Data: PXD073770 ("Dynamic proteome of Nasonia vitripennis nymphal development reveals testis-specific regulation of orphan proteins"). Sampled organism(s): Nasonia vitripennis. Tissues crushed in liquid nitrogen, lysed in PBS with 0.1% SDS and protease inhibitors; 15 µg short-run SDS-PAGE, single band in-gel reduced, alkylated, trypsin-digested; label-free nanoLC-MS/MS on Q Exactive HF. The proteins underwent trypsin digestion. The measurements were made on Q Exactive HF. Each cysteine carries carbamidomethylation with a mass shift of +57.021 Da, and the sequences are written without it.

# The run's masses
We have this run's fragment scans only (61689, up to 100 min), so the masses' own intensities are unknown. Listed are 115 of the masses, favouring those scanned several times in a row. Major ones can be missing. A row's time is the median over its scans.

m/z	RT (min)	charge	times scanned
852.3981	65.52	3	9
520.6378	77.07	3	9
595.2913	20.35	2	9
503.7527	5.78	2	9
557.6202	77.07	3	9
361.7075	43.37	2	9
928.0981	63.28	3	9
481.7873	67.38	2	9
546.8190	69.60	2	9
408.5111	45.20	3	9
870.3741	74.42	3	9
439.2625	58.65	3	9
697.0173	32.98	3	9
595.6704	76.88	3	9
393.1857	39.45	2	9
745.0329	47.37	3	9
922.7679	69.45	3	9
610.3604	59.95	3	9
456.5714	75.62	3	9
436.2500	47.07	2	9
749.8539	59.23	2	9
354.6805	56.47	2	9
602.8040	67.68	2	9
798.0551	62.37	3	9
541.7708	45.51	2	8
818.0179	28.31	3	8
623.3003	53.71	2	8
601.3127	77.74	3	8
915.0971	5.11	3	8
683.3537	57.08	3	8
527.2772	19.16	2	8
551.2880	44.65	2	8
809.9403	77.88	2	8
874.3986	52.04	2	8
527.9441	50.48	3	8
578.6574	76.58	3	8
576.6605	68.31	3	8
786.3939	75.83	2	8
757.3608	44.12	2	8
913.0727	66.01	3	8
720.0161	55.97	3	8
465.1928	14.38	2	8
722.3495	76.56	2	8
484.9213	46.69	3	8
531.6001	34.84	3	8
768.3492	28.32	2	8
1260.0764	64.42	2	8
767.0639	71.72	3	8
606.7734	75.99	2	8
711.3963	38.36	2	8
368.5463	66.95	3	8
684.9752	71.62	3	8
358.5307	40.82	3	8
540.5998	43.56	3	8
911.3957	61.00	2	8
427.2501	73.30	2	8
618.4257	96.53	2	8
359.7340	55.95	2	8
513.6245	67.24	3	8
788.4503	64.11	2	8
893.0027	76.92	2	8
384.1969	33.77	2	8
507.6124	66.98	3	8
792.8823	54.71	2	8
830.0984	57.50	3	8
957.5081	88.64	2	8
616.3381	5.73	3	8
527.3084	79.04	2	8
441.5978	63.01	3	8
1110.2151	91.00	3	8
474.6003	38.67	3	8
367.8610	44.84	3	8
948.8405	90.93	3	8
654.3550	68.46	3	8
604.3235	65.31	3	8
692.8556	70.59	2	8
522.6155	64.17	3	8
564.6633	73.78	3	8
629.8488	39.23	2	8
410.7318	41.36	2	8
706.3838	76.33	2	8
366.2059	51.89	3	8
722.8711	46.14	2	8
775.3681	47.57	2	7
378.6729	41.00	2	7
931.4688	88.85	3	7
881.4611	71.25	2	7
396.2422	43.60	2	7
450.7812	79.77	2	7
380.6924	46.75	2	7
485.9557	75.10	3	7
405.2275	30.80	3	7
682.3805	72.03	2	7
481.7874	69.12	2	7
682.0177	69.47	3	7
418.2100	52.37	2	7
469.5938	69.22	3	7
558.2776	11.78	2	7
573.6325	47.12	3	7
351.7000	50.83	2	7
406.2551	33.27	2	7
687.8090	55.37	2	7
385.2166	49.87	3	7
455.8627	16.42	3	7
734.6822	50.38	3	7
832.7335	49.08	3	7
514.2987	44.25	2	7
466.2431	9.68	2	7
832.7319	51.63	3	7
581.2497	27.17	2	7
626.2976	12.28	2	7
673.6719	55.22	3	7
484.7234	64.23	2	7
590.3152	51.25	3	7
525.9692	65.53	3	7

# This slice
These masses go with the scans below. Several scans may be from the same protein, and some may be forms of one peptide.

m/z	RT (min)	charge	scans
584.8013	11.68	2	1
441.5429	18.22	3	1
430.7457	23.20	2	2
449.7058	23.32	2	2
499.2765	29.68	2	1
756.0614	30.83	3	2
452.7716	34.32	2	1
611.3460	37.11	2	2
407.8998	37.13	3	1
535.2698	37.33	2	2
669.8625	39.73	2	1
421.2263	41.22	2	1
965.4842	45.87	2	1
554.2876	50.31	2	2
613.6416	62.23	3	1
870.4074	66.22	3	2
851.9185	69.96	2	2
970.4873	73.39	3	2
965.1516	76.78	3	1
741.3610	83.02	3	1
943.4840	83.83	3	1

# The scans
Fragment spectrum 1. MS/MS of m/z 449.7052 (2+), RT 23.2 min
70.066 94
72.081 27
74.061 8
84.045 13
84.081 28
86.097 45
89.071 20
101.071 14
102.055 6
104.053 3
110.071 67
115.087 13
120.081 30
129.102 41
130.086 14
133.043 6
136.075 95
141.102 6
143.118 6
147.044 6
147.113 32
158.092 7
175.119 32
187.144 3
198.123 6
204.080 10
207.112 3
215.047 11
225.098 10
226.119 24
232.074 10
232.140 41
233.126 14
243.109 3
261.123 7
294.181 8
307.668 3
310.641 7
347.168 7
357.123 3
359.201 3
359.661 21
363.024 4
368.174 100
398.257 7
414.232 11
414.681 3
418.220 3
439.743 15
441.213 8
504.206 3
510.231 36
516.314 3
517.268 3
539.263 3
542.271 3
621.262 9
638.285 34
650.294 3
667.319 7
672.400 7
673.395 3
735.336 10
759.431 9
Matched peaks:
- y_1+ +R, 175.119
- y_2+ +G, 232.140
- y_3+ +D, 347.168
- y_4+ +Y, 510.231
- y_5+ +Q, 638.285
- y_6+ +P, 735.336
- y_6++, 368.174
- b_2+ +YP, 261.123
- y_1-NH3+, 158.092
- y_5-NH3+, 621.262
- y_5-H2O++, 310.641
- y_6-NH3++, 359.661
- b_2-H2O+, 243.109
- a_2+, 233.126
- internal PQ-CO, 198.123
- internal PQ, 226.119
- internal PQYD, 504.206
- P immonium, 70.066
- Q-NH3 immonium, 84.045
- Q immonium, 101.071
- Y immonium, 136.075
Sequence: YPQYDGR
Est. probability: 99%
Next best: none
From: Tripeptidyl-peptidase 2 (100122357, A0A7M7IQV3)

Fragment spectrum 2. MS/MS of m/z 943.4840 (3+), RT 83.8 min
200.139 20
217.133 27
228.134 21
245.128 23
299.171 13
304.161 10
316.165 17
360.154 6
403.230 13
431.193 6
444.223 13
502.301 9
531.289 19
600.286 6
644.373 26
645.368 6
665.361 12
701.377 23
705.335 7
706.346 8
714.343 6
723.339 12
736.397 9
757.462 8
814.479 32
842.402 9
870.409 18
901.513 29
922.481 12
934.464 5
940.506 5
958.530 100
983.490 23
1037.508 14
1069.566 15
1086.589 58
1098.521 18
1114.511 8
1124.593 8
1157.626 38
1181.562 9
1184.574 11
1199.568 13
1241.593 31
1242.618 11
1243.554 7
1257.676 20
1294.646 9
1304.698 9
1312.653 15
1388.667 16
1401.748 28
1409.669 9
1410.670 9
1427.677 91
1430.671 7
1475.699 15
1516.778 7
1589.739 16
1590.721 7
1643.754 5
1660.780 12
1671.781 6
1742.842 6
Matched peaks:
- y_2+ +ER, 304.161
- y_3+ +V, 403.230
- y_4+ +Q, 531.289
- y_5+ +L, 644.373
- y_6+ +L, 757.462
- y_7+ +G, 814.479
- y_8+ +S, 901.513
- y_9+ +G, 958.530
- y_10+ +Q, 1086.589
- y_11+ +A, 1157.626
- y_12+ +F, 1304.698
- y_13+ +P, 1401.748
- y_13++, 701.377
- y_14+ +D, 1516.778
- b_7+, 723.339
- b_8+ +F, 870.409
- b_9+ +I, 983.490
- b_10+ +D, 1098.521
- b_11+ +T, 1199.568
- b_11++, 600.286
- b_12+ +L, 1312.653
- b_13+ +D, 1427.677
- b_13++, 714.343
- b_16+ +PFA, 1742.842
- y_10-NH3+, 1069.566
- b_7-H2O+, 705.335
- b_11-H2O+, 1181.562
- b_12-H2O+, 1294.646
- b_13-H2O+, 1409.669
- internal PF-CO, 217.133
- internal PF, 245.128
- internal PFA, 316.165
- internal DPF, 360.154
- internal DPFA, 431.193
- internal PFAQ, 444.223
- b_13-H2O+ iso1, 1410.670
Sequence: ALENSAHFIDTLDPFAQGSGLLQVER
Est. probability: 90%
Next best: none
From: Tripeptidyl-peptidase 2 (100122357, A0A7M7IQV3)
Looks chimeric with: NLANSFGFDWAYNLQK (2+), giving b_2+ 228.134, b_3+ 299.171, y_4+ 502.301, y_5+ 665.361, y_6+ 736.397, y_7+ 922.481, y_8+ 1037.508, y_9+ 1184.574, y_10+ 1241.593, y_11+ 1388.667, y_12+ 1475.699, y_13+ 1589.739, y_14+ 1660.780

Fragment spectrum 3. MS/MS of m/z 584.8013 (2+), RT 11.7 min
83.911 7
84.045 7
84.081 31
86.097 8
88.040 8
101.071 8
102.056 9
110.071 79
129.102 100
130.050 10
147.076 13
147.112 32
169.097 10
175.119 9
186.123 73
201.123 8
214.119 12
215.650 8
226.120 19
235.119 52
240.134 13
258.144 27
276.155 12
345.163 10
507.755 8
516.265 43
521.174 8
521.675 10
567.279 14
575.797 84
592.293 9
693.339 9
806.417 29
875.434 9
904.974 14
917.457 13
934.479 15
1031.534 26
Matched peaks:
- y_1+ +K, 147.112
- y_2+ +E, 276.155
- y_5+ +TSQ, 592.293
- y_6+ +T, 693.339
- y_7+ +L, 806.417
- y_8+ +Q, 934.479
- y_9+ +P, 1031.534
- y_9++, 516.265
- b_2+ +HP, 235.119
- y_1-H2O+, 129.102
- y_2-H2O+, 258.144
- y_8-NH3+, 917.457
- y_9-NH3++, 507.755
- b_3-H2O+, 345.163
- b_8-H2O+, 875.434
- prec-H2O++, 575.797
- internal PQ, 226.120
- E-H2O immonium, 84.045
- K-NH3 immonium, 84.081
- L/I immonium, 86.097
- Q immonium, 101.071
- E immonium, 102.056
- H immonium, 110.071
Sequence: HPQLTTSQEK
Est. probability: 99%
Next best: none
From: Tripeptidyl-peptidase 2 (100122357, A0A7M7IQV3)

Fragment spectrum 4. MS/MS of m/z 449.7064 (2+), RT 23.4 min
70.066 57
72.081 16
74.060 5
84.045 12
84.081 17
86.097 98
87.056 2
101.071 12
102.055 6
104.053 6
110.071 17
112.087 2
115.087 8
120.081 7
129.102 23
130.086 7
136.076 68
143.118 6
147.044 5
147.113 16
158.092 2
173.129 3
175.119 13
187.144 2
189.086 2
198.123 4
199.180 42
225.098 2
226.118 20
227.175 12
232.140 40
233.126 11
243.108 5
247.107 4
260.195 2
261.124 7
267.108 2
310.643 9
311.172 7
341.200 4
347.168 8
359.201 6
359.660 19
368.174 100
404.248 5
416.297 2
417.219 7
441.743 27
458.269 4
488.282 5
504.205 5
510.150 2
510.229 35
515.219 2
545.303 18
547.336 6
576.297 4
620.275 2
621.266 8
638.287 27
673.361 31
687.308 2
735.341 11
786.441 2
Same precursor as scan 1 and at about the same time. Recurring here: that scan's b_2+, y_1+, y_2+, y_3+, y_4+, y_5+, y_6+ and y_6++.
Matched peaks:
- y_1+ +R, 175.119
- y_2+ +G, 232.140
- y_3+ +D, 347.168
- y_4+ +Y, 510.229
- y_5+ +Q, 638.287
- y_6+ +P, 735.341
- y_6++, 368.174
- b_2+ +YP, 261.124
- y_1-NH3+, 158.092
- y_4-NH3++, 247.107
- y_5-H2O+, 620.275
- y_5-NH3+, 621.266
- y_5-H2O++, 310.643
- y_6-NH3++, 359.660
- a_2+, 233.126
- internal PQ-CO, 198.123
- internal PQ, 226.118
- internal PQYD, 504.205
- P immonium, 70.066
- Q-NH3 immonium, 84.045
- Q immonium, 101.071
- R-NH3 immonium, 112.087
- Y immonium, 136.076
Sequence: YPQYDGR
Est. probability: 99%
Next best: none
From: Tripeptidyl-peptidase 2 (100122357, A0A7M7IQV3)

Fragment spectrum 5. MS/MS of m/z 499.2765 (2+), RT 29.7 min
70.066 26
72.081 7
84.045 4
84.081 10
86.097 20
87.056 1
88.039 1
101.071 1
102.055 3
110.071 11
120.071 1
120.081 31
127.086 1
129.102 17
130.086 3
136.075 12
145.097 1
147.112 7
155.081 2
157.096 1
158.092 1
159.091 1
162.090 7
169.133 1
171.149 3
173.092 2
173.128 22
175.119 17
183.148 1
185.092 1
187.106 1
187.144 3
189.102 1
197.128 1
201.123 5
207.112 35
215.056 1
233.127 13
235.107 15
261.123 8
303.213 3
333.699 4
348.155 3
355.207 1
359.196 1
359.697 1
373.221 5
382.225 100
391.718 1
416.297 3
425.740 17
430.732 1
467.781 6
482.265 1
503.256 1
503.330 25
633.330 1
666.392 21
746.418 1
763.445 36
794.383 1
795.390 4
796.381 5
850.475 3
Matched peaks:
- y_1+ +R, 175.119
- y_2+ +K, 303.213
- y_3+ +I, 416.297
- y_4+ +S, 503.330
- y_5+ +Y, 666.392
- y_5++, 333.699
- y_6+ +P, 763.445
- y_6++, 382.225
- y_7+ +S, 850.475
- y_7++, 425.740
- b_2+ +FS, 235.107
- y_1-NH3+, 158.092
- y_6-NH3+, 746.418
- y_6-H2O++, 373.221
- a_2+, 207.112
- internal SP-CO, 157.096
- internal SI-CO, 173.128
- internal SP, 185.092
- internal SI, 201.123
- internal PY-CO, 233.127
- internal PY, 261.123
- internal SPY, 348.155
- P immonium, 70.066
- K-NH3 immonium, 84.081
- L/I immonium, 86.097
- F immonium, 120.081
- Y immonium, 136.075
Sequence: FSPYSIKR
Est. probability: 99%
Next best: none
From: Tripeptidyl-peptidase 2 (100122357, A0A7M7IQV3)

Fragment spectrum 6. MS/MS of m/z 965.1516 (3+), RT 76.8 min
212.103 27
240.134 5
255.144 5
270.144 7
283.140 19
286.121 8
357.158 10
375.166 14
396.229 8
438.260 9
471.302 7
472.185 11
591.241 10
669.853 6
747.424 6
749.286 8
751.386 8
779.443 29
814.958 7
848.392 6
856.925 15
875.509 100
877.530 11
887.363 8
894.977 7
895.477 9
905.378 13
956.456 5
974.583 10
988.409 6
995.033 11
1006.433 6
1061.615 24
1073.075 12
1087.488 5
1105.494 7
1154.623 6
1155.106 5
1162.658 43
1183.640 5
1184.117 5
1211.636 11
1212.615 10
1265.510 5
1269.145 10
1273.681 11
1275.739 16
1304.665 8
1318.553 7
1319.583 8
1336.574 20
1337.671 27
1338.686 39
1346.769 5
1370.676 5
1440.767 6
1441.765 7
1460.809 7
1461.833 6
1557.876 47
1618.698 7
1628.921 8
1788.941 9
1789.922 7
Matched peaks:
- y_7+, 875.509
- y_7++, 438.260
- y_8+ +V, 974.583
- y_9+ +S, 1061.615
- y_10+ +T, 1162.658
- y_11+ +I, 1275.739
- y_12+ +A, 1346.769
- y_14+ +GG, 1460.809
- y_15+ +P, 1557.876
- y_15++, 779.443
- y_16+ +A, 1628.921
- y_16++, 814.958
- y_17+ +C, 1788.941
- y_17++, 894.977
- y_19++ +TV, 995.033
- y_21++ +GV, 1073.075
- y_22++ +Y, 1154.623
- y_24++ +GG, 1211.636
- y_25++ +D, 1269.145
- y_26++ +A, 1304.665
- b_3+ +GPM, 286.121
- b_4+ +A, 357.158
- b_5+ +D, 472.185
- b_8+ +GGY, 749.286
- b_10+ +GV, 905.378
- b_11+ +T, 1006.433
- b_12+ +V, 1105.494
- b_13+ +C, 1265.510
- b_14+ +A, 1336.574
- b_18+, 1618.698
- b_10-H2O+, 887.363
- b_11-H2O+, 988.409
- b_12-H2O+, 1087.488
- b_14-H2O+, 1318.553
- internal PN, 212.103
- internal APGG, 283.140
- y_17++ iso1, 895.477
Sequence: GPMADGGYGVTVCAPGGAITSVPNFTLRK
Est. probability: 98%
Next best: none
From: Tripeptidyl-peptidase 2 (100122357, A0A7M7IQV3)

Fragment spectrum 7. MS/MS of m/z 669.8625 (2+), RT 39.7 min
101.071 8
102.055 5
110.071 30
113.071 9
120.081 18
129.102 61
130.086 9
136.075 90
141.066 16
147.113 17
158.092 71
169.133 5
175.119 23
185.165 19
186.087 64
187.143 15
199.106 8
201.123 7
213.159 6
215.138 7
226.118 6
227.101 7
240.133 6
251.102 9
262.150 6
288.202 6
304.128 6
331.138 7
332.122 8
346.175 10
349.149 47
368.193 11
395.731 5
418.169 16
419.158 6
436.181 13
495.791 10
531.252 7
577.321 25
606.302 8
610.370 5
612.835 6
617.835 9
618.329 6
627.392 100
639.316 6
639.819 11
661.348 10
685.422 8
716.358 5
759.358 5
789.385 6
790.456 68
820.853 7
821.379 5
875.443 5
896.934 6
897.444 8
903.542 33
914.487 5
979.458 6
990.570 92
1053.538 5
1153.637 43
Matched peaks:
- y_1+ +R, 175.119
- y_2+ +L, 288.202
- y_5+ +PNK, 627.392
- y_6+ +Y, 790.456
- y_6++, 395.731
- y_7+ +L, 903.542
- y_8+ +S, 990.570
- y_8++, 495.791
- y_9+ +Y, 1153.637
- y_9++, 577.321
- y_10++ +A, 612.835
- b_2+ +NA, 186.087
- b_3+ +Y, 349.149
- b_4+ +S, 436.181
- y_5-NH3+, 610.370
- b_3-H2O+, 331.138
- b_3-NH3+, 332.122
- b_4-H2O+, 418.169
- b_4-NH3+, 419.158
- b_5-H2O+, 531.252
- a_2+, 158.092
- prec-NH3++, 661.348
- internal SL, 201.123
- internal YS, 251.102
- Y immonium, 136.075
Sequence: NAYSLYPNKLR
Est. probability: 99%
Next best: none
From: Tripeptidyl-peptidase 2 (100122357, A0A7M7IQV3)

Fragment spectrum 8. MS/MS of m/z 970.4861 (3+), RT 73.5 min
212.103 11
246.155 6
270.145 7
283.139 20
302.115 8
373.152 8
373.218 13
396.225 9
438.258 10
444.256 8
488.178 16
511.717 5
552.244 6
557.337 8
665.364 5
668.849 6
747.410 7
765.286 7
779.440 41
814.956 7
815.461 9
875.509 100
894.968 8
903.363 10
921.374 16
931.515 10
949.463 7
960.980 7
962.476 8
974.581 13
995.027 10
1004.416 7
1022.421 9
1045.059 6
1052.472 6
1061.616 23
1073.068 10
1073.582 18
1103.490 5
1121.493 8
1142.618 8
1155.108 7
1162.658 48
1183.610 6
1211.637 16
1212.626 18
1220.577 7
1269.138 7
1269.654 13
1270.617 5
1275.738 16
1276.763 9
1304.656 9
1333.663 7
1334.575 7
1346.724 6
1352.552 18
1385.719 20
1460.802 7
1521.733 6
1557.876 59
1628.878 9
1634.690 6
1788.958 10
Against scan 6, this peptide measures about 16.00 Da heavier. Recurring here: scan 6's y_16++, y_17+, y_17++, y_19++, y_21++, y_24++, y_25++ and y_26++. Moved by the same mass: scan 6's b_4+ to 373.152, b_5+ to 488.178, b_8+ to 765.286, b_10+ to 921.374, b_11+ to 1022.421.
Matched peaks:
- y_7+, 875.509
- y_7++, 438.258
- y_8+ +V, 974.581
- y_9+ +S, 1061.616
- y_10+ +T, 1162.658
- y_11+ +I, 1275.738
- y_14+ +GGA, 1460.802
- y_15+ +P, 1557.876
- y_15++, 779.440
- y_16++ +A, 814.956
- y_17+ +C, 1788.958
- y_17++, 894.968
- y_19++ +TV, 995.027
- y_21++ +GV, 1073.068
- y_24++ +GGY, 1211.637
- y_25++ +D, 1269.138
- y_26++ +A, 1304.656
- b_3+ +GPM[Oxidation], 302.115
- b_4+ +A, 373.152
- b_5+ +D, 488.178
- b_8+ +GGY, 765.286
- b_10+ +GV, 921.374
- b_11+ +T, 1022.421
- b_12+ +V, 1121.493
- b_14+ +CA, 1352.552
- b_18+, 1634.690
- b_10-H2O+, 903.363
- b_11-H2O+, 1004.416
- b_12-H2O+, 1103.490
- internal PN, 212.103
- internal APGG, 283.139
- internal PGGAI, 396.225
- y_16++ iso1, 815.461
Sequence: GPM[Oxidation]ADGGYGVTVCAPGGAITSVPNFTLRK
Est. probability: 98%
Next best: none
From: Tripeptidyl-peptidase 2 (100122357, A0A7M7IQV3)

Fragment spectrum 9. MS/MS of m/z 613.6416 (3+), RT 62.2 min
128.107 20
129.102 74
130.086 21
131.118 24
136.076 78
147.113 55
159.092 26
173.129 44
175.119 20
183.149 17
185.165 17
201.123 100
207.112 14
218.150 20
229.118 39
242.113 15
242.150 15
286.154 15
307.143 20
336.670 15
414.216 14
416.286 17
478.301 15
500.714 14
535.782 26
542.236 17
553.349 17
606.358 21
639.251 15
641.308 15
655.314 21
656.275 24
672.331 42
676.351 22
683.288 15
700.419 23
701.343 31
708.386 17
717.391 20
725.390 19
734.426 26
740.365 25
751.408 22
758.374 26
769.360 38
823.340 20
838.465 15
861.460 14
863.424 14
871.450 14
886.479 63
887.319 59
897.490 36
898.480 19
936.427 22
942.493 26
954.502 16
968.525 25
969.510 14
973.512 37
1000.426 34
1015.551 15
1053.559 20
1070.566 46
Matched peaks:
- y_1+ +K, 147.113
- y_4+ +LGV, 416.286
- y_5+ +H, 553.349
- y_6+ +F, 700.419
- y_8+ +GE, 886.479
- y_9+ +S, 973.512
- y_10+ +P, 1070.566
- y_10++, 535.782
- y_16++, 863.424
- b_6+, 655.314
- b_7+ +N, 769.360
- y_1-H2O+, 129.102
- y_1-NH3+, 130.086
- y_12-NH3++, 641.308
- b_9-NH3+, 936.427
- a_2+, 183.149
- internal PGS, 242.113
- internal PGSWN, 542.236
- internal PGSWNN, 656.275
- W immonium, 159.092
Sequence: IPGSWNNPSGEFHLGVK
Est. probability: 99%
Next best: none
From: Tripeptidyl-peptidase 2 (100122357, A0A7M7IQV3)

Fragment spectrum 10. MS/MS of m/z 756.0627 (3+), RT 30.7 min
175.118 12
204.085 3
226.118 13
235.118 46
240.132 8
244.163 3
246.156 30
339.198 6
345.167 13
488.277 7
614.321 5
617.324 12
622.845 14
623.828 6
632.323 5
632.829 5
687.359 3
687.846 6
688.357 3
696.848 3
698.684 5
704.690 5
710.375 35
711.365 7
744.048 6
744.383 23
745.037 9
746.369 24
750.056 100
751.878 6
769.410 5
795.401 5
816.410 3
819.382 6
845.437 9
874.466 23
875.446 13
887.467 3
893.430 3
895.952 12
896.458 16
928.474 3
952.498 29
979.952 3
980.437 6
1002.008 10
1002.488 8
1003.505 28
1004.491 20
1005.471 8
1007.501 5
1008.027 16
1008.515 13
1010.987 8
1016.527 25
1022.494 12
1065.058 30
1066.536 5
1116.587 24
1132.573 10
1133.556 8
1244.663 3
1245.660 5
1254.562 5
Relative to scan 3, the neutral mass is about 1097.58 Da heavier. Recurring here: scan 3's b_2+. Shifted by that mass, divided by the ion's charge: scan 3's y_1+ to 1244.663 (y_10+ here), y_9++ to 1065.058 (y_18++ here).
Matched peaks:
- y_1+ +R, 175.118
- y_2+ +A, 246.156
- y_4+ +LE, 488.277
- y_5+ +E, 617.324
- y_6+ +E, 746.369
- y_7+ +K, 874.466
- y_8+ +E, 1003.505
- y_9+ +L, 1116.587
- y_10+ +K, 1244.663
- y_10++, 622.845
- y_11++ +E, 687.359
- y_14++ +TSQ, 845.437
- y_15++ +T, 895.952
- y_16++ +L, 952.498
- y_17++ +Q, 1016.527
- y_18++ +P, 1065.058
- y_18+++, 710.375
- b_2+ +HP, 235.118
- b_9+, 1022.494
- b_12++ +KLE, 696.848
- y_10-NH3++, 614.321
- y_17-NH3++, 1008.027
- b_3-H2O+, 345.167
- b_8-H2O+, 875.446
- b_9-H2O+, 1004.491
- b_9-NH3+, 1005.471
- b_10-H2O+, 1132.573
- b_10-NH3+, 1133.556
- b_11-H2O+, 1245.660
- b_11-NH3++, 623.828
- b_12-H2O++, 687.846
- b_14-H2O++, 816.410
- b_17-H2O++, 1002.008
- b_17-NH3++, 1002.488
- prec-H2O+++, 750.056
- internal PQ, 226.118
- y_15++ iso1, 896.458
Sequence: HPQLTTSQEKLEKEELEAR
Est. probability: 99%
Next best: none
From: Tripeptidyl-peptidase 2 (100122357, A0A7M7IQV3)

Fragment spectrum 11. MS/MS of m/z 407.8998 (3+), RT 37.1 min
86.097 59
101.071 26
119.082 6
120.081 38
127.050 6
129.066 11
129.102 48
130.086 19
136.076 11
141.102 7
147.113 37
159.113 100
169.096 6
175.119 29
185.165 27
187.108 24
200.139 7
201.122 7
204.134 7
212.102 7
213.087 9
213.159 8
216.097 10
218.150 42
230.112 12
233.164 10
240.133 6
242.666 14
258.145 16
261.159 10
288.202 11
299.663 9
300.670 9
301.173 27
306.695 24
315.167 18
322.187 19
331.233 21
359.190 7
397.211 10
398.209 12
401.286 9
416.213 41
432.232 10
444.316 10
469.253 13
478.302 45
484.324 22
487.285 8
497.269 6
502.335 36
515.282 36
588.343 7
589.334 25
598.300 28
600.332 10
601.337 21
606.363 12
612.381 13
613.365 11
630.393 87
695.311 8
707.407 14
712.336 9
Matched peaks:
- y_1+ +K, 147.113
- y_2+ +A, 218.150
- y_3+ +L, 331.233
- y_4+ +F, 478.302
- y_5+ +Q, 606.363
- y_6+ +T, 707.407
- y_9+++ +TGV, 322.187
- b_2+ +KE, 258.145
- b_3+ +T, 359.190
- b_4+ +G, 416.213
- b_5+ +V, 515.282
- y_1-H2O+, 129.102
- y_1-NH3+, 130.086
- y_2-H2O+, 200.139
- y_2-NH3+, 201.122
- y_5-NH3+, 589.334
- b_2-H2O+, 240.133
- b_5-H2O+, 497.269
- b_6-H2O++, 299.663
- a_5+, 487.285
- L/I immonium, 86.097
- Q immonium, 101.071
- F immonium, 120.081
Sequence: KETGVTQFLAK
Est. probability: 99%
Next best: none
From: Tripeptidyl-peptidase 2 (100122357, A0A7M7IQV3)
Looks chimeric with: SVQTLLR (2+), giving y_1+ 175.119, b_2+ 187.108, y_2+ 288.202, b_3+ 315.167, y_3+ 401.286, y_4+ 502.335, y_5+ 630.393

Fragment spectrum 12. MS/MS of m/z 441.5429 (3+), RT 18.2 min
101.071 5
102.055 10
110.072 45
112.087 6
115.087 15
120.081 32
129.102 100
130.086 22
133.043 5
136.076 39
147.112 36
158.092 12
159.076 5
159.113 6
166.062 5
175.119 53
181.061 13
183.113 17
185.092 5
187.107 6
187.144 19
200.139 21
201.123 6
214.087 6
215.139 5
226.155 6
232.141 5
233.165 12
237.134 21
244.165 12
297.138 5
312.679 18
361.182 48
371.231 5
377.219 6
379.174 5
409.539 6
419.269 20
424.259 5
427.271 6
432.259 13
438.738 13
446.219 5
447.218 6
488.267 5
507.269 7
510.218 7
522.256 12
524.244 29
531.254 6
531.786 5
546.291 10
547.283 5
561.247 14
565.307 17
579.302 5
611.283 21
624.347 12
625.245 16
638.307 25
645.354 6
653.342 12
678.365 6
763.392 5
Matched peaks:
- y_1+ +R, 175.119
- y_3+ +GE, 361.182
- y_4+ +Y, 524.244
- y_5+ +S, 611.283
- b_2+ +VH, 237.134
- b_5+ +TIN, 565.307
- y_1-NH3+, 158.092
- y_5-H2O++, 297.138
- E immonium, 102.055
- H immonium, 110.072
- R-NH3 immonium, 112.087
- Y immonium, 136.076
Sequence: VHTINM[Oxidation]SYGER
Est. probability: 99%
Next best: none
From: Tripeptidyl-peptidase 2 (100122357, A0A7M7IQV3)

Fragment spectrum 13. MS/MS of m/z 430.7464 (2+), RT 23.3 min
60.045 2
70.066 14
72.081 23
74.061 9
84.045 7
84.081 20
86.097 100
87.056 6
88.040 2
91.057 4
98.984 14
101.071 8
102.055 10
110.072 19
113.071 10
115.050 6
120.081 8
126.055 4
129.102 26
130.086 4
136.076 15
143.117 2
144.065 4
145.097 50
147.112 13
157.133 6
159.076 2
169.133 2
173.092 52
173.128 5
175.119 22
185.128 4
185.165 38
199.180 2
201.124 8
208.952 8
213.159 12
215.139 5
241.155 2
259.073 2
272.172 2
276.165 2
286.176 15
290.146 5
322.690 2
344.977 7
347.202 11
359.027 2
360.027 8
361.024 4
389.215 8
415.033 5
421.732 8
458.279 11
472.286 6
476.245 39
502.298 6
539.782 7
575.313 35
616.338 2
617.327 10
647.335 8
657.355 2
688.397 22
Matched peaks:
- y_1+ +R, 175.119
- y_2+ +T, 276.165
- y_3+ +A, 347.202
- y_4+ +E, 476.245
- y_5+ +V, 575.313
- y_6+ +L, 688.397
- b_2+ +TA, 173.092
- b_3+ +L, 286.176
- a_1+, 74.061
- a_2+, 145.097
- internal AL-CO, 157.133
- internal AL, 185.128
- internal LV-CO, 185.165
- internal LV, 213.159
- V immonium, 72.081
- E-H2O immonium, 84.045
- L/I immonium, 86.097
- E immonium, 102.055
Sequence: TALVEATR
Est. probability: 99%
Next best: none
From: Tripeptidyl-peptidase 2 (100122357, A0A7M7IQV3)

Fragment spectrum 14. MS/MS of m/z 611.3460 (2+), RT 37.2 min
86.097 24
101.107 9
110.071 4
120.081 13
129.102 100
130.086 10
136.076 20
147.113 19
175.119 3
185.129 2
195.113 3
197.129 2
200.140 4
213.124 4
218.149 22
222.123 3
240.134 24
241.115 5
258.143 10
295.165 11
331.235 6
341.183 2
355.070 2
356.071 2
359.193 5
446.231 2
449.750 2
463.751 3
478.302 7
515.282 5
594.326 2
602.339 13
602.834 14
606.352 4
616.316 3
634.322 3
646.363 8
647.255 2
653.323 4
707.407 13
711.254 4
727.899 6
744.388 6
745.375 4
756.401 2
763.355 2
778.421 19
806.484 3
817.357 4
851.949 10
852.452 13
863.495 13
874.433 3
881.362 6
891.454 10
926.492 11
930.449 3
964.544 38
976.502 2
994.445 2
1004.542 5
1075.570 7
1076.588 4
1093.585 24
Same neutral mass as scan 11, at another charge and at about the same time. Shared peaks include that scan's b_2+, b_3+, b_5+, y_1+, y_2+, y_3+, y_4+ and y_6+.
Matched peaks:
- y_1+ +K, 147.113
- y_2+ +A, 218.149
- y_3+ +L, 331.235
- y_4+ +F, 478.302
- y_6+ +TQ, 707.407
- y_8+ +GV, 863.495
- y_9+ +T, 964.544
- y_10+ +E, 1093.585
- b_2+ +KE, 258.143
- b_3+ +T, 359.193
- b_5+ +GV, 515.282
- b_7+ +TQ, 744.388
- b_8+ +F, 891.454
- b_8++, 446.231
- b_9+ +L, 1004.542
- b_10+ +A, 1075.570
- y_1-H2O+, 129.102
- y_1-NH3+, 130.086
- y_2-H2O+, 200.140
- b_2-H2O+, 240.134
- b_2-NH3+, 241.115
- b_3-H2O+, 341.183
- b_8-NH3+, 874.433
- a_1+, 101.107
- prec-H2O++, 602.339
- prec-NH3++, 602.834
- internal LA, 185.129
- L/I immonium, 86.097
- F immonium, 120.081
Sequence: KETGVTQFLAK
Est. probability: 99%
Next best: none
From: Tripeptidyl-peptidase 2 (100122357, A0A7M7IQV3)

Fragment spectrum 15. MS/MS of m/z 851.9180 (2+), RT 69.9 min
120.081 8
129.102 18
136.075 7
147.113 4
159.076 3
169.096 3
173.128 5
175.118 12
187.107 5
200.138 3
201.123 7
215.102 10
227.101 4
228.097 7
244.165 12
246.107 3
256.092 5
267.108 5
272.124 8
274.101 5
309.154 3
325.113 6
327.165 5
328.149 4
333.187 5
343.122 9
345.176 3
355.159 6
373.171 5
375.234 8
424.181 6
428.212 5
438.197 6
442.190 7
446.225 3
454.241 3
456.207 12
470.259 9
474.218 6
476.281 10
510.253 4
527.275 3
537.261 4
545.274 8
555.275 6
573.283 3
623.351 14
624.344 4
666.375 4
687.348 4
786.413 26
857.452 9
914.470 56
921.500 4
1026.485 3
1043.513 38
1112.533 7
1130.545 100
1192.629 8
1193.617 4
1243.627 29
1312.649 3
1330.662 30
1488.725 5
Matched peaks:
- y_1+ +R, 175.118
- y_3+ +SI, 375.234
- y_4+ +T, 476.281
- y_5+ +F, 623.351
- y_6+ +Y, 786.413
- y_7+ +A, 857.452
- y_8+ +G, 914.470
- y_9+ +E, 1043.513
- y_10+ +S, 1130.545
- y_11+ +L, 1243.627
- y_12+ +S, 1330.662
- y_14+ +GT, 1488.725
- b_2+ +VD, 215.102
- b_3+ +G, 272.124
- b_4+ +T, 373.171
- b_6+ +SL, 573.283
- y_9-NH3+, 1026.485
- y_10-H2O+, 1112.533
- y_12-H2O+, 1312.649
- b_4-H2O+, 355.159
- b_5-H2O+, 442.190
- b_6-H2O+, 555.275
- a_2+, 187.107
- a_4+, 345.176
- internal GT, 159.076
- internal SL-CO, 173.128
- internal SL, 201.123
- internal GTS-H2O, 228.097
- internal GTS, 246.107
- internal DGT-H2O, 256.092
- internal DGT, 274.101
- F immonium, 120.081
- Y immonium, 136.075
Sequence: VDGTSLSEGAYFTSIR
Est. probability: 99%
Next best: none
From: Tripeptidyl-peptidase 2 (100122357, A0A7M7IQV3)

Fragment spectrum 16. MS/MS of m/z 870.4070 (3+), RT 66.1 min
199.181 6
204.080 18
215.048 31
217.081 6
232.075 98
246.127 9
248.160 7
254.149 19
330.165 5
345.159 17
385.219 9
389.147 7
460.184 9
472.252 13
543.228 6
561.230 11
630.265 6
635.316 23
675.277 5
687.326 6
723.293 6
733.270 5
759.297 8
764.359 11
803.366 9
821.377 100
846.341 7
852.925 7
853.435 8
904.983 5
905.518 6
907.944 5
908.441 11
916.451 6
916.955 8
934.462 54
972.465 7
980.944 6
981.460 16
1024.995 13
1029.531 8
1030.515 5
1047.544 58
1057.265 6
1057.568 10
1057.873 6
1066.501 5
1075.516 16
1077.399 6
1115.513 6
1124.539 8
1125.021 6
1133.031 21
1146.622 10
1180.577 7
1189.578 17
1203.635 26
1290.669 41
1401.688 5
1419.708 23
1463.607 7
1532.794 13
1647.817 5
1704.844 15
Matched peaks:
- y_2+ +TK, 248.160
- y_3+ +H, 385.219
- y_4+ +S, 472.252
- y_5+ +Y, 635.316
- y_6+ +E, 764.359
- y_7+ +G, 821.377
- y_8+ +L, 934.462
- y_9+ +L, 1047.544
- y_10+ +V, 1146.622
- y_11+ +G, 1203.635
- y_12+ +S, 1290.669
- y_13+ +E, 1419.708
- y_14+ +L, 1532.794
- y_15+ +D, 1647.817
- y_16+ +G, 1704.844
- y_16++, 852.925
- y_17++ +Q, 916.955
- y_19++ +SE, 1024.995
- y_20++ +T, 1075.516
- y_21++ +D, 1133.031
- y_22++ +I, 1189.578
- b_2+ +AC, 232.075
- b_3+ +I, 345.159
- b_4+ +D, 460.184
- b_5+ +T, 561.230
- b_14+, 1463.607
- y_7-H2O+, 803.366
- y_8-H2O+, 916.451
- y_9-H2O+, 1029.531
- y_9-NH3+, 1030.515
- y_13-H2O+, 1401.688
- y_17-H2O++, 907.944
- y_17-NH3++, 908.441
- y_18-H2O++, 972.465
- y_20-H2O++, 1066.501
- y_22-H2O++, 1180.577
- b_5-H2O+, 543.228
- b_7-H2O+, 759.297
- a_2+, 204.080
- internal DT, 217.081
- internal IDT, 330.165
- internal CID, 389.147
Sequence: ACIDTSEQGDLESGVLLGEYSHTK
Est. probability: 99%
Next best: none
From: Tripeptidyl-peptidase 2 (100122357, A0A7M7IQV3)

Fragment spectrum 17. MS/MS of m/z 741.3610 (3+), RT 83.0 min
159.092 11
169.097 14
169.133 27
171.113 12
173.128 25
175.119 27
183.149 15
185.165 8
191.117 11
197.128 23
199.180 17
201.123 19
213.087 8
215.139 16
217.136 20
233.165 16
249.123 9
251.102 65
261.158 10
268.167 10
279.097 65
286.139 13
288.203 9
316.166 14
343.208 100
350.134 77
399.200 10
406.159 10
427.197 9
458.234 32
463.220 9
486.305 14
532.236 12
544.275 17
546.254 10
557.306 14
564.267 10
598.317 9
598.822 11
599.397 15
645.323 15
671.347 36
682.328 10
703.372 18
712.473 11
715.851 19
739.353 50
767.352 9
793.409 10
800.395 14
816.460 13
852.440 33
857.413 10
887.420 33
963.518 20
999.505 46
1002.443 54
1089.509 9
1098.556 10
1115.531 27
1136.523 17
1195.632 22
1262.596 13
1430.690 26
Matched peaks:
- y_1+ +R, 175.119
- y_3+ +PA, 343.208
- y_4+ +D, 458.234
- y_5+ +V, 557.306
- y_6+ +N, 671.347
- y_7+ +E, 800.395
- y_8+ +S, 887.420
- y_9+ +D, 1002.443
- y_10+ +L, 1115.531
- y_11+ +F, 1262.596
- y_13+ +PA, 1430.690
- y_13++, 715.851
- b_2+ +DY, 279.097
- b_3+ +A, 350.134
- b_4+ +I, 463.220
- b_5+ +T, 564.267
- b_5-H2O+, 546.254
- b_6-H2O+, 645.323
- a_2+, 251.102
- internal PA, 169.097
- internal TV-CO, 173.128
- internal IT-H2O, 197.128
- internal TV, 201.123
- internal DP, 213.087
- internal IT, 215.139
- internal FL-CO, 233.165
- internal FL, 261.158
- internal PAF, 316.166
- internal PAFLD, 544.275
Sequence: DYAITVEPAFLDSENVDPAR
Est. probability: 99%
Next best: none
From: Tripeptidyl-peptidase 2 (100122357, A0A7M7IQV3)
Looks chimeric with: VADPVFLGFCISR (2+), giving b_2+ 171.113, b_3+ 286.139, y_6+ 739.353, y_7+ 852.440, y_8+ 999.505, y_10+ 1195.632

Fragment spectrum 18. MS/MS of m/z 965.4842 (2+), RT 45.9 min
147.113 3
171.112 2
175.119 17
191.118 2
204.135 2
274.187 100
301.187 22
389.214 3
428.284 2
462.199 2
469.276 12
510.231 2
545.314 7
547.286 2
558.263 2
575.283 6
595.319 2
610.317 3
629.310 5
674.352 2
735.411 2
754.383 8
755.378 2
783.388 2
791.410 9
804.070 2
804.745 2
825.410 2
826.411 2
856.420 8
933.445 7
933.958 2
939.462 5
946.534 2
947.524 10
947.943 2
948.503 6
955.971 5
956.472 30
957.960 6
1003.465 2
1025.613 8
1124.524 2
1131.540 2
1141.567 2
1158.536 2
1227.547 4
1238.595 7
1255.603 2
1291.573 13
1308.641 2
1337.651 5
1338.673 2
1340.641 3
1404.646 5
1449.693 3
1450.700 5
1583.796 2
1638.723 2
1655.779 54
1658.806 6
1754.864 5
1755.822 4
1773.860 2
Matched peaks:
- y_1+ +R, 175.119
- y_2+ +V, 274.187
- y_3+ +D, 389.214
- y_4+ +R, 545.314
- y_10+, 1141.567
- y_14++, 791.410
- b_4+, 462.199
- b_5+ +L, 575.283
- b_6+ +V, 674.352
- b_12+, 1255.603
- b_15+ +ERD, 1655.779
- b_16+ +V, 1754.864
- y_6-NH3+, 754.383
- y_7-NH3+, 825.410
- y_8-NH3+, 939.462
- y_12-NH3+, 1337.651
- b_5-NH3+, 558.263
- b_12-NH3+, 1238.595
- a_2+, 191.118
- a_5+, 547.286
- prec-H2O++, 955.971
- prec-NH3++, 956.472
- y_7-NH3+ iso1, 826.411
Sequence: AFENLVNNANAPERDVR isolated at M+1
Est. probability: 99%
Next best: none
From: Tripeptidyl-peptidase 2 (100122357, A0A7M7IQV3)

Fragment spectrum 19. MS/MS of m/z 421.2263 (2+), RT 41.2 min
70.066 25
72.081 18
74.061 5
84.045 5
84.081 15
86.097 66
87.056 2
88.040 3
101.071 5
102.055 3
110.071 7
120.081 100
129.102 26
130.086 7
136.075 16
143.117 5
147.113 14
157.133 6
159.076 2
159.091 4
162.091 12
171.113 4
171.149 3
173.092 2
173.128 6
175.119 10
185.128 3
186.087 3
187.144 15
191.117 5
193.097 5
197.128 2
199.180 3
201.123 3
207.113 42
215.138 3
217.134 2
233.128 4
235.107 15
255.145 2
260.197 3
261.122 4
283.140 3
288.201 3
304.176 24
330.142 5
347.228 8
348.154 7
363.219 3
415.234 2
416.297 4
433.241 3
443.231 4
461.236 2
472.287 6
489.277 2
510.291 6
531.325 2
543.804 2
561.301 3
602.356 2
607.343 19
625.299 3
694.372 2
Against scan 5, the neutral mass is about 156.10 Da lighter. Recurring here: scan 5's b_2+. Shifted by that mass: scan 5's y_2+ to 147.113 (y_1+ here), y_3+ to 260.197 (y_2+ here), y_4+ to 347.228 (y_3+ here), y_5+ to 510.291 (y_4+ here), y_6+ to 607.343 (y_5+ here).
Matched peaks:
- y_1+ +K, 147.113
- y_2+ +I, 260.197
- y_3+ +S, 347.228
- y_4+ +Y, 510.291
- y_5+ +P, 607.343
- y_5++, 304.176
- y_6+ +S, 694.372
- b_2+ +FS, 235.107
- y_1-H2O+, 129.102
- y_1-NH3+, 130.086
- a_2+, 207.113
- internal SI-CO, 173.128
- internal SI, 201.123
- internal PY-CO, 233.128
- internal PY, 261.122
- internal SPY-H2O, 330.142
- internal SPY, 348.154
- internal PYSI, 461.236
- P immonium, 70.066
- K-NH3 immonium, 84.081
- L/I immonium, 86.097
- F immonium, 120.081
- Y immonium, 136.075
Sequence: FSPYSIK
Est. probability: 99%
Next best: none
From: Tripeptidyl-peptidase 2 (100122357, A0A7M7IQV3)

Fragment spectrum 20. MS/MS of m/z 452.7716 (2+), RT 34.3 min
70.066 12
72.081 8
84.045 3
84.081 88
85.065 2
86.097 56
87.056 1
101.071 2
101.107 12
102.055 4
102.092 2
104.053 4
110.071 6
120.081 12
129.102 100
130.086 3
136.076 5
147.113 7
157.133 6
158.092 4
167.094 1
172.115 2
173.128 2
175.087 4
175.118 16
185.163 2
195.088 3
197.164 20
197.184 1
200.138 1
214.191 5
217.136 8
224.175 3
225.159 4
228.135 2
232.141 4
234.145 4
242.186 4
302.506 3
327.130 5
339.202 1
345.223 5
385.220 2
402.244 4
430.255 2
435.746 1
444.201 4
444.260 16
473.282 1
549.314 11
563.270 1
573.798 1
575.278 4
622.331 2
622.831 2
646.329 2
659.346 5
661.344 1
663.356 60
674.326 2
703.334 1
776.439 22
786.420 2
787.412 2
Matched peaks:
- y_1+ +R, 175.118
- y_3+ +NL, 402.244
- y_4+ +F, 549.314
- y_5+ +N, 663.356
- y_6+ +I, 776.439
- b_2+ +KI, 242.186
- y_1-NH3+, 158.092
- y_3-NH3+, 385.220
- y_5-NH3+, 646.329
- b_2-H2O+, 224.175
- b_2-NH3+, 225.159
- b_3-NH3+, 339.202
- a_1+, 101.107
- a_2+, 214.191
- prec-NH3++, 444.260
- K-NH3 immonium, 84.081
- L/I immonium, 86.097
- N immonium, 87.056
- F immonium, 120.081
Sequence: KINFNLR
Est. probability: 99%
Next best: none
From: Tripeptidyl-peptidase 2 (100122357, A0A7M7IQV3)

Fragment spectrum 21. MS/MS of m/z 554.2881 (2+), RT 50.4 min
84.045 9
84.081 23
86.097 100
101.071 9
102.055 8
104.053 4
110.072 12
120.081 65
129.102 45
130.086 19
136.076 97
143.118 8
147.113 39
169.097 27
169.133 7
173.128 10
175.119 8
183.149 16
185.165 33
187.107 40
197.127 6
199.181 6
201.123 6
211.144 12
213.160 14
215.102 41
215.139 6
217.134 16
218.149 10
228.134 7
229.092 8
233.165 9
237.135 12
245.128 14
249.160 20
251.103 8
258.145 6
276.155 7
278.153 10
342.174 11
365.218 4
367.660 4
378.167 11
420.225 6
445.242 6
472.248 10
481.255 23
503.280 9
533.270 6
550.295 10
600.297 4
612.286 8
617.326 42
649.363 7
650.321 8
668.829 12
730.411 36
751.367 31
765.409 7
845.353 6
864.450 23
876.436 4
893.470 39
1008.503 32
Matched peaks:
- y_1+ +K, 147.113
- y_2+ +E, 276.155
- y_4+ +NL, 503.280
- y_5+ +N, 617.326
- y_6+ +L, 730.411
- y_7+ +Y, 893.470
- y_8+ +D, 1008.503
- b_2+ +VD, 215.102
- b_3+ +Y, 378.167
- y_1-H2O+, 129.102
- y_1-NH3+, 130.086
- y_2-H2O+, 258.145
- y_5-NH3+, 600.297
- y_7-NH3+, 876.436
- a_2+, 187.107
- internal LN, 228.134
- internal NN, 229.092
- internal LNN, 342.174
- E-H2O immonium, 84.045
- K-NH3 immonium, 84.081
- L/I immonium, 86.097
- E immonium, 102.055
- Y immonium, 136.076
Sequence: VDYLNNLEK
Est. probability: 99%
Next best: none
From: Tripeptidyl-peptidase 2 (100122357, A0A7M7IQV3)

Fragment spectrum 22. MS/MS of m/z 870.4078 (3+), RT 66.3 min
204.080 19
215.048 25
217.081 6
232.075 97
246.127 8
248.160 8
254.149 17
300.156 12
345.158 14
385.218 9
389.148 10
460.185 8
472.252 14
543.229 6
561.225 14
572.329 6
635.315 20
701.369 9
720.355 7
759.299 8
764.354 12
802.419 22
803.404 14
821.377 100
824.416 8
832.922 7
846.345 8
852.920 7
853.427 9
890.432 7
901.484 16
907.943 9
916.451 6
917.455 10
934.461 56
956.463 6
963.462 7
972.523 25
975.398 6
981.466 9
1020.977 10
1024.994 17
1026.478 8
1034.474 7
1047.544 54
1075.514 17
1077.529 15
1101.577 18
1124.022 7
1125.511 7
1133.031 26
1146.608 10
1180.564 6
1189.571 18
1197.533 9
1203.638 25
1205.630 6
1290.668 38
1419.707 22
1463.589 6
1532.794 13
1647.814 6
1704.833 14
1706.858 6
Same precursor as scan 16 and at about the same time. Shared peaks include scan 16's y_14+, y_15+, y_16+, y_16++, y_19++, y_20++, y_21++ and y_22++.
Matched peaks:
- y_2+ +TK, 248.160
- y_3+ +H, 385.218
- y_4+ +S, 472.252
- y_5+ +Y, 635.315
- y_6+ +E, 764.354
- y_7+ +G, 821.377
- y_8+ +L, 934.461
- y_9+ +L, 1047.544
- y_10+ +V, 1146.608
- y_11+ +G, 1203.638
- y_12+ +S, 1290.668
- y_13+ +E, 1419.707
- y_14+ +L, 1532.794
- y_15+ +D, 1647.814
- y_15++, 824.416
- y_16+ +G, 1704.833
- y_16++, 852.920
- y_18++ +EQ, 981.466
- y_19++ +S, 1024.994
- y_20++ +T, 1075.514
- y_21++ +D, 1133.031
- y_22++ +I, 1189.571
- b_2+ +AC, 232.075
- b_3+ +I, 345.158
- b_4+ +D, 460.185
- b_5+ +T, 561.225
- b_14+, 1463.589
- y_8-H2O+, 916.451
- y_17-H2O++, 907.943
- y_21-H2O++, 1124.022
- y_22-H2O++, 1180.564
- b_7-H2O+, 759.299
- a_2+, 204.080
- internal DT, 217.081
- internal LGE, 300.156
- internal CID, 389.148
- y_16++ iso1, 853.427
Sequence: ACIDTSEQGDLESGVLLGEYSHTK
Est. probability: 99%
Next best: none
From: Tripeptidyl-peptidase 2 (100122357, A0A7M7IQV3)

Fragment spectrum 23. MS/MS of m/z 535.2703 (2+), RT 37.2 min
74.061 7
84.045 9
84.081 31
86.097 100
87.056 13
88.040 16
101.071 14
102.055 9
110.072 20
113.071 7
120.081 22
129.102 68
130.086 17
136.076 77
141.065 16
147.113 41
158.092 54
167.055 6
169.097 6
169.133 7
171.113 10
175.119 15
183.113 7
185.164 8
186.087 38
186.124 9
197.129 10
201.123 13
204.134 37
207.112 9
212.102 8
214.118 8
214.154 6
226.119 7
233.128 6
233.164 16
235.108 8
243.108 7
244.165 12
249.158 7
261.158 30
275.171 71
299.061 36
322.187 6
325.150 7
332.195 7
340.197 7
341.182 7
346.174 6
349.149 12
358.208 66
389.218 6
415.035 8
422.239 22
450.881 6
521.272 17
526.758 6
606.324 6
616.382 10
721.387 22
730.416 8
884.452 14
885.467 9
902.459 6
Against scan 7, this peptide measures about 269.18 Da lighter. Recurring here: that scan's b_2+ and b_3+. Moved by the same mass: scan 7's y_5+ to 358.208 (y_3+ here), y_6+ to 521.272 (y_4+ here), y_8+ to 721.387 (y_6+ here), y_9+ to 884.452 (y_7+ here).
Matched peaks:
- y_1+ +K, 147.113
- y_2+ +N, 261.158
- y_3+ +P, 358.208
- y_4+ +Y, 521.272
- y_6+ +SL, 721.387
- y_7+ +Y, 884.452
- b_2+ +NA, 186.087
- b_3+ +Y, 349.149
- y_1-H2O+, 129.102
- y_1-NH3+, 130.086
- y_3-H2O+, 340.197
- y_3-NH3+, 341.182
- a_1+, 87.056
- a_2+, 158.092
- prec-NH3++, 526.758
- internal SL-H2O, 183.113
- internal SL, 201.123
- internal AY-CO, 207.112
- internal PN, 212.102
- internal AY, 235.108
- K-NH3 immonium, 84.081
- L/I immonium, 86.097
- Y immonium, 136.076
Sequence: NAYSLYPNK
Est. probability: 99%
Next best: none
From: Tripeptidyl-peptidase 2 (100122357, A0A7M7IQV3)

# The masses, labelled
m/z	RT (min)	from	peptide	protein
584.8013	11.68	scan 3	HPQLTTSQEK	Tripeptidyl-peptidase 2 (A0A7M7IQV3)
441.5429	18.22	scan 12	VHTINM[Oxidation]SYGER	Tripeptidyl-peptidase 2 (A0A7M7IQV3)
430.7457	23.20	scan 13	TALVEATR	Tripeptidyl-peptidase 2 (A0A7M7IQV3)
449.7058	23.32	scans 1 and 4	YPQYDGR	Tripeptidyl-peptidase 2 (A0A7M7IQV3)
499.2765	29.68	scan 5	FSPYSIKR	Tripeptidyl-peptidase 2 (A0A7M7IQV3)
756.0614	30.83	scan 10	HPQLTTSQEKLEKEELEAR	Tripeptidyl-peptidase 2 (A0A7M7IQV3)
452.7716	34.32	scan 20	KINFNLR	Tripeptidyl-peptidase 2 (A0A7M7IQV3)
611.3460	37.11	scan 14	KETGVTQFLAK	Tripeptidyl-peptidase 2 (A0A7M7IQV3)
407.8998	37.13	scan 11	KETGVTQFLAK	Tripeptidyl-peptidase 2 (A0A7M7IQV3)
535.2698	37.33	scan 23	NAYSLYPNK	Tripeptidyl-peptidase 2 (A0A7M7IQV3)
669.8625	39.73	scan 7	NAYSLYPNKLR	Tripeptidyl-peptidase 2 (A0A7M7IQV3)
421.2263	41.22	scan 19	FSPYSIK	Tripeptidyl-peptidase 2 (A0A7M7IQV3)
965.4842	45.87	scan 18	AFENLVNNANAPERDVR isolated at M+1	Tripeptidyl-peptidase 2 (A0A7M7IQV3)
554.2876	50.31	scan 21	VDYLNNLEK	Tripeptidyl-peptidase 2 (A0A7M7IQV3)
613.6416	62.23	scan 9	IPGSWNNPSGEFHLGVK	Tripeptidyl-peptidase 2 (A0A7M7IQV3)
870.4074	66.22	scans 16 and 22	ACIDTSEQGDLESGVLLGEYSHTK	Tripeptidyl-peptidase 2 (A0A7M7IQV3)
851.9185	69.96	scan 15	VDGTSLSEGAYFTSIR	Tripeptidyl-peptidase 2 (A0A7M7IQV3)
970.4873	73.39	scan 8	GPM[Oxidation]ADGGYGVTVCAPGGAITSVPNFTLRK	Tripeptidyl-peptidase 2 (A0A7M7IQV3)
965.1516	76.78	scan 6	GPMADGGYGVTVCAPGGAITSVPNFTLRK	Tripeptidyl-peptidase 2 (A0A7M7IQV3)
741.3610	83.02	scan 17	DYAITVEPAFLDSENVDPAR	Tripeptidyl-peptidase 2 (A0A7M7IQV3)
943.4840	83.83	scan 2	ALENSAHFIDTLDPFAQGSGLLQVER	Tripeptidyl-peptidase 2 (A0A7M7IQV3)

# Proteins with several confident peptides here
- Scans 1, 2, 3, 4, 5, 6, 7, 8, 9, 10, 11, 12, 13, 14, 15, 16, 17, 18, 19, 20, 21, 22 and 23: 19 peptides of Tripeptidyl-peptidase 2 (100122357, A0A7M7IQV3). These scans cover residues 19-36, 99-126, 144-151, 160-187, 209-232, 325-335, 417-445, 477-527, 552-578 and 607-622 of its 1272 residues.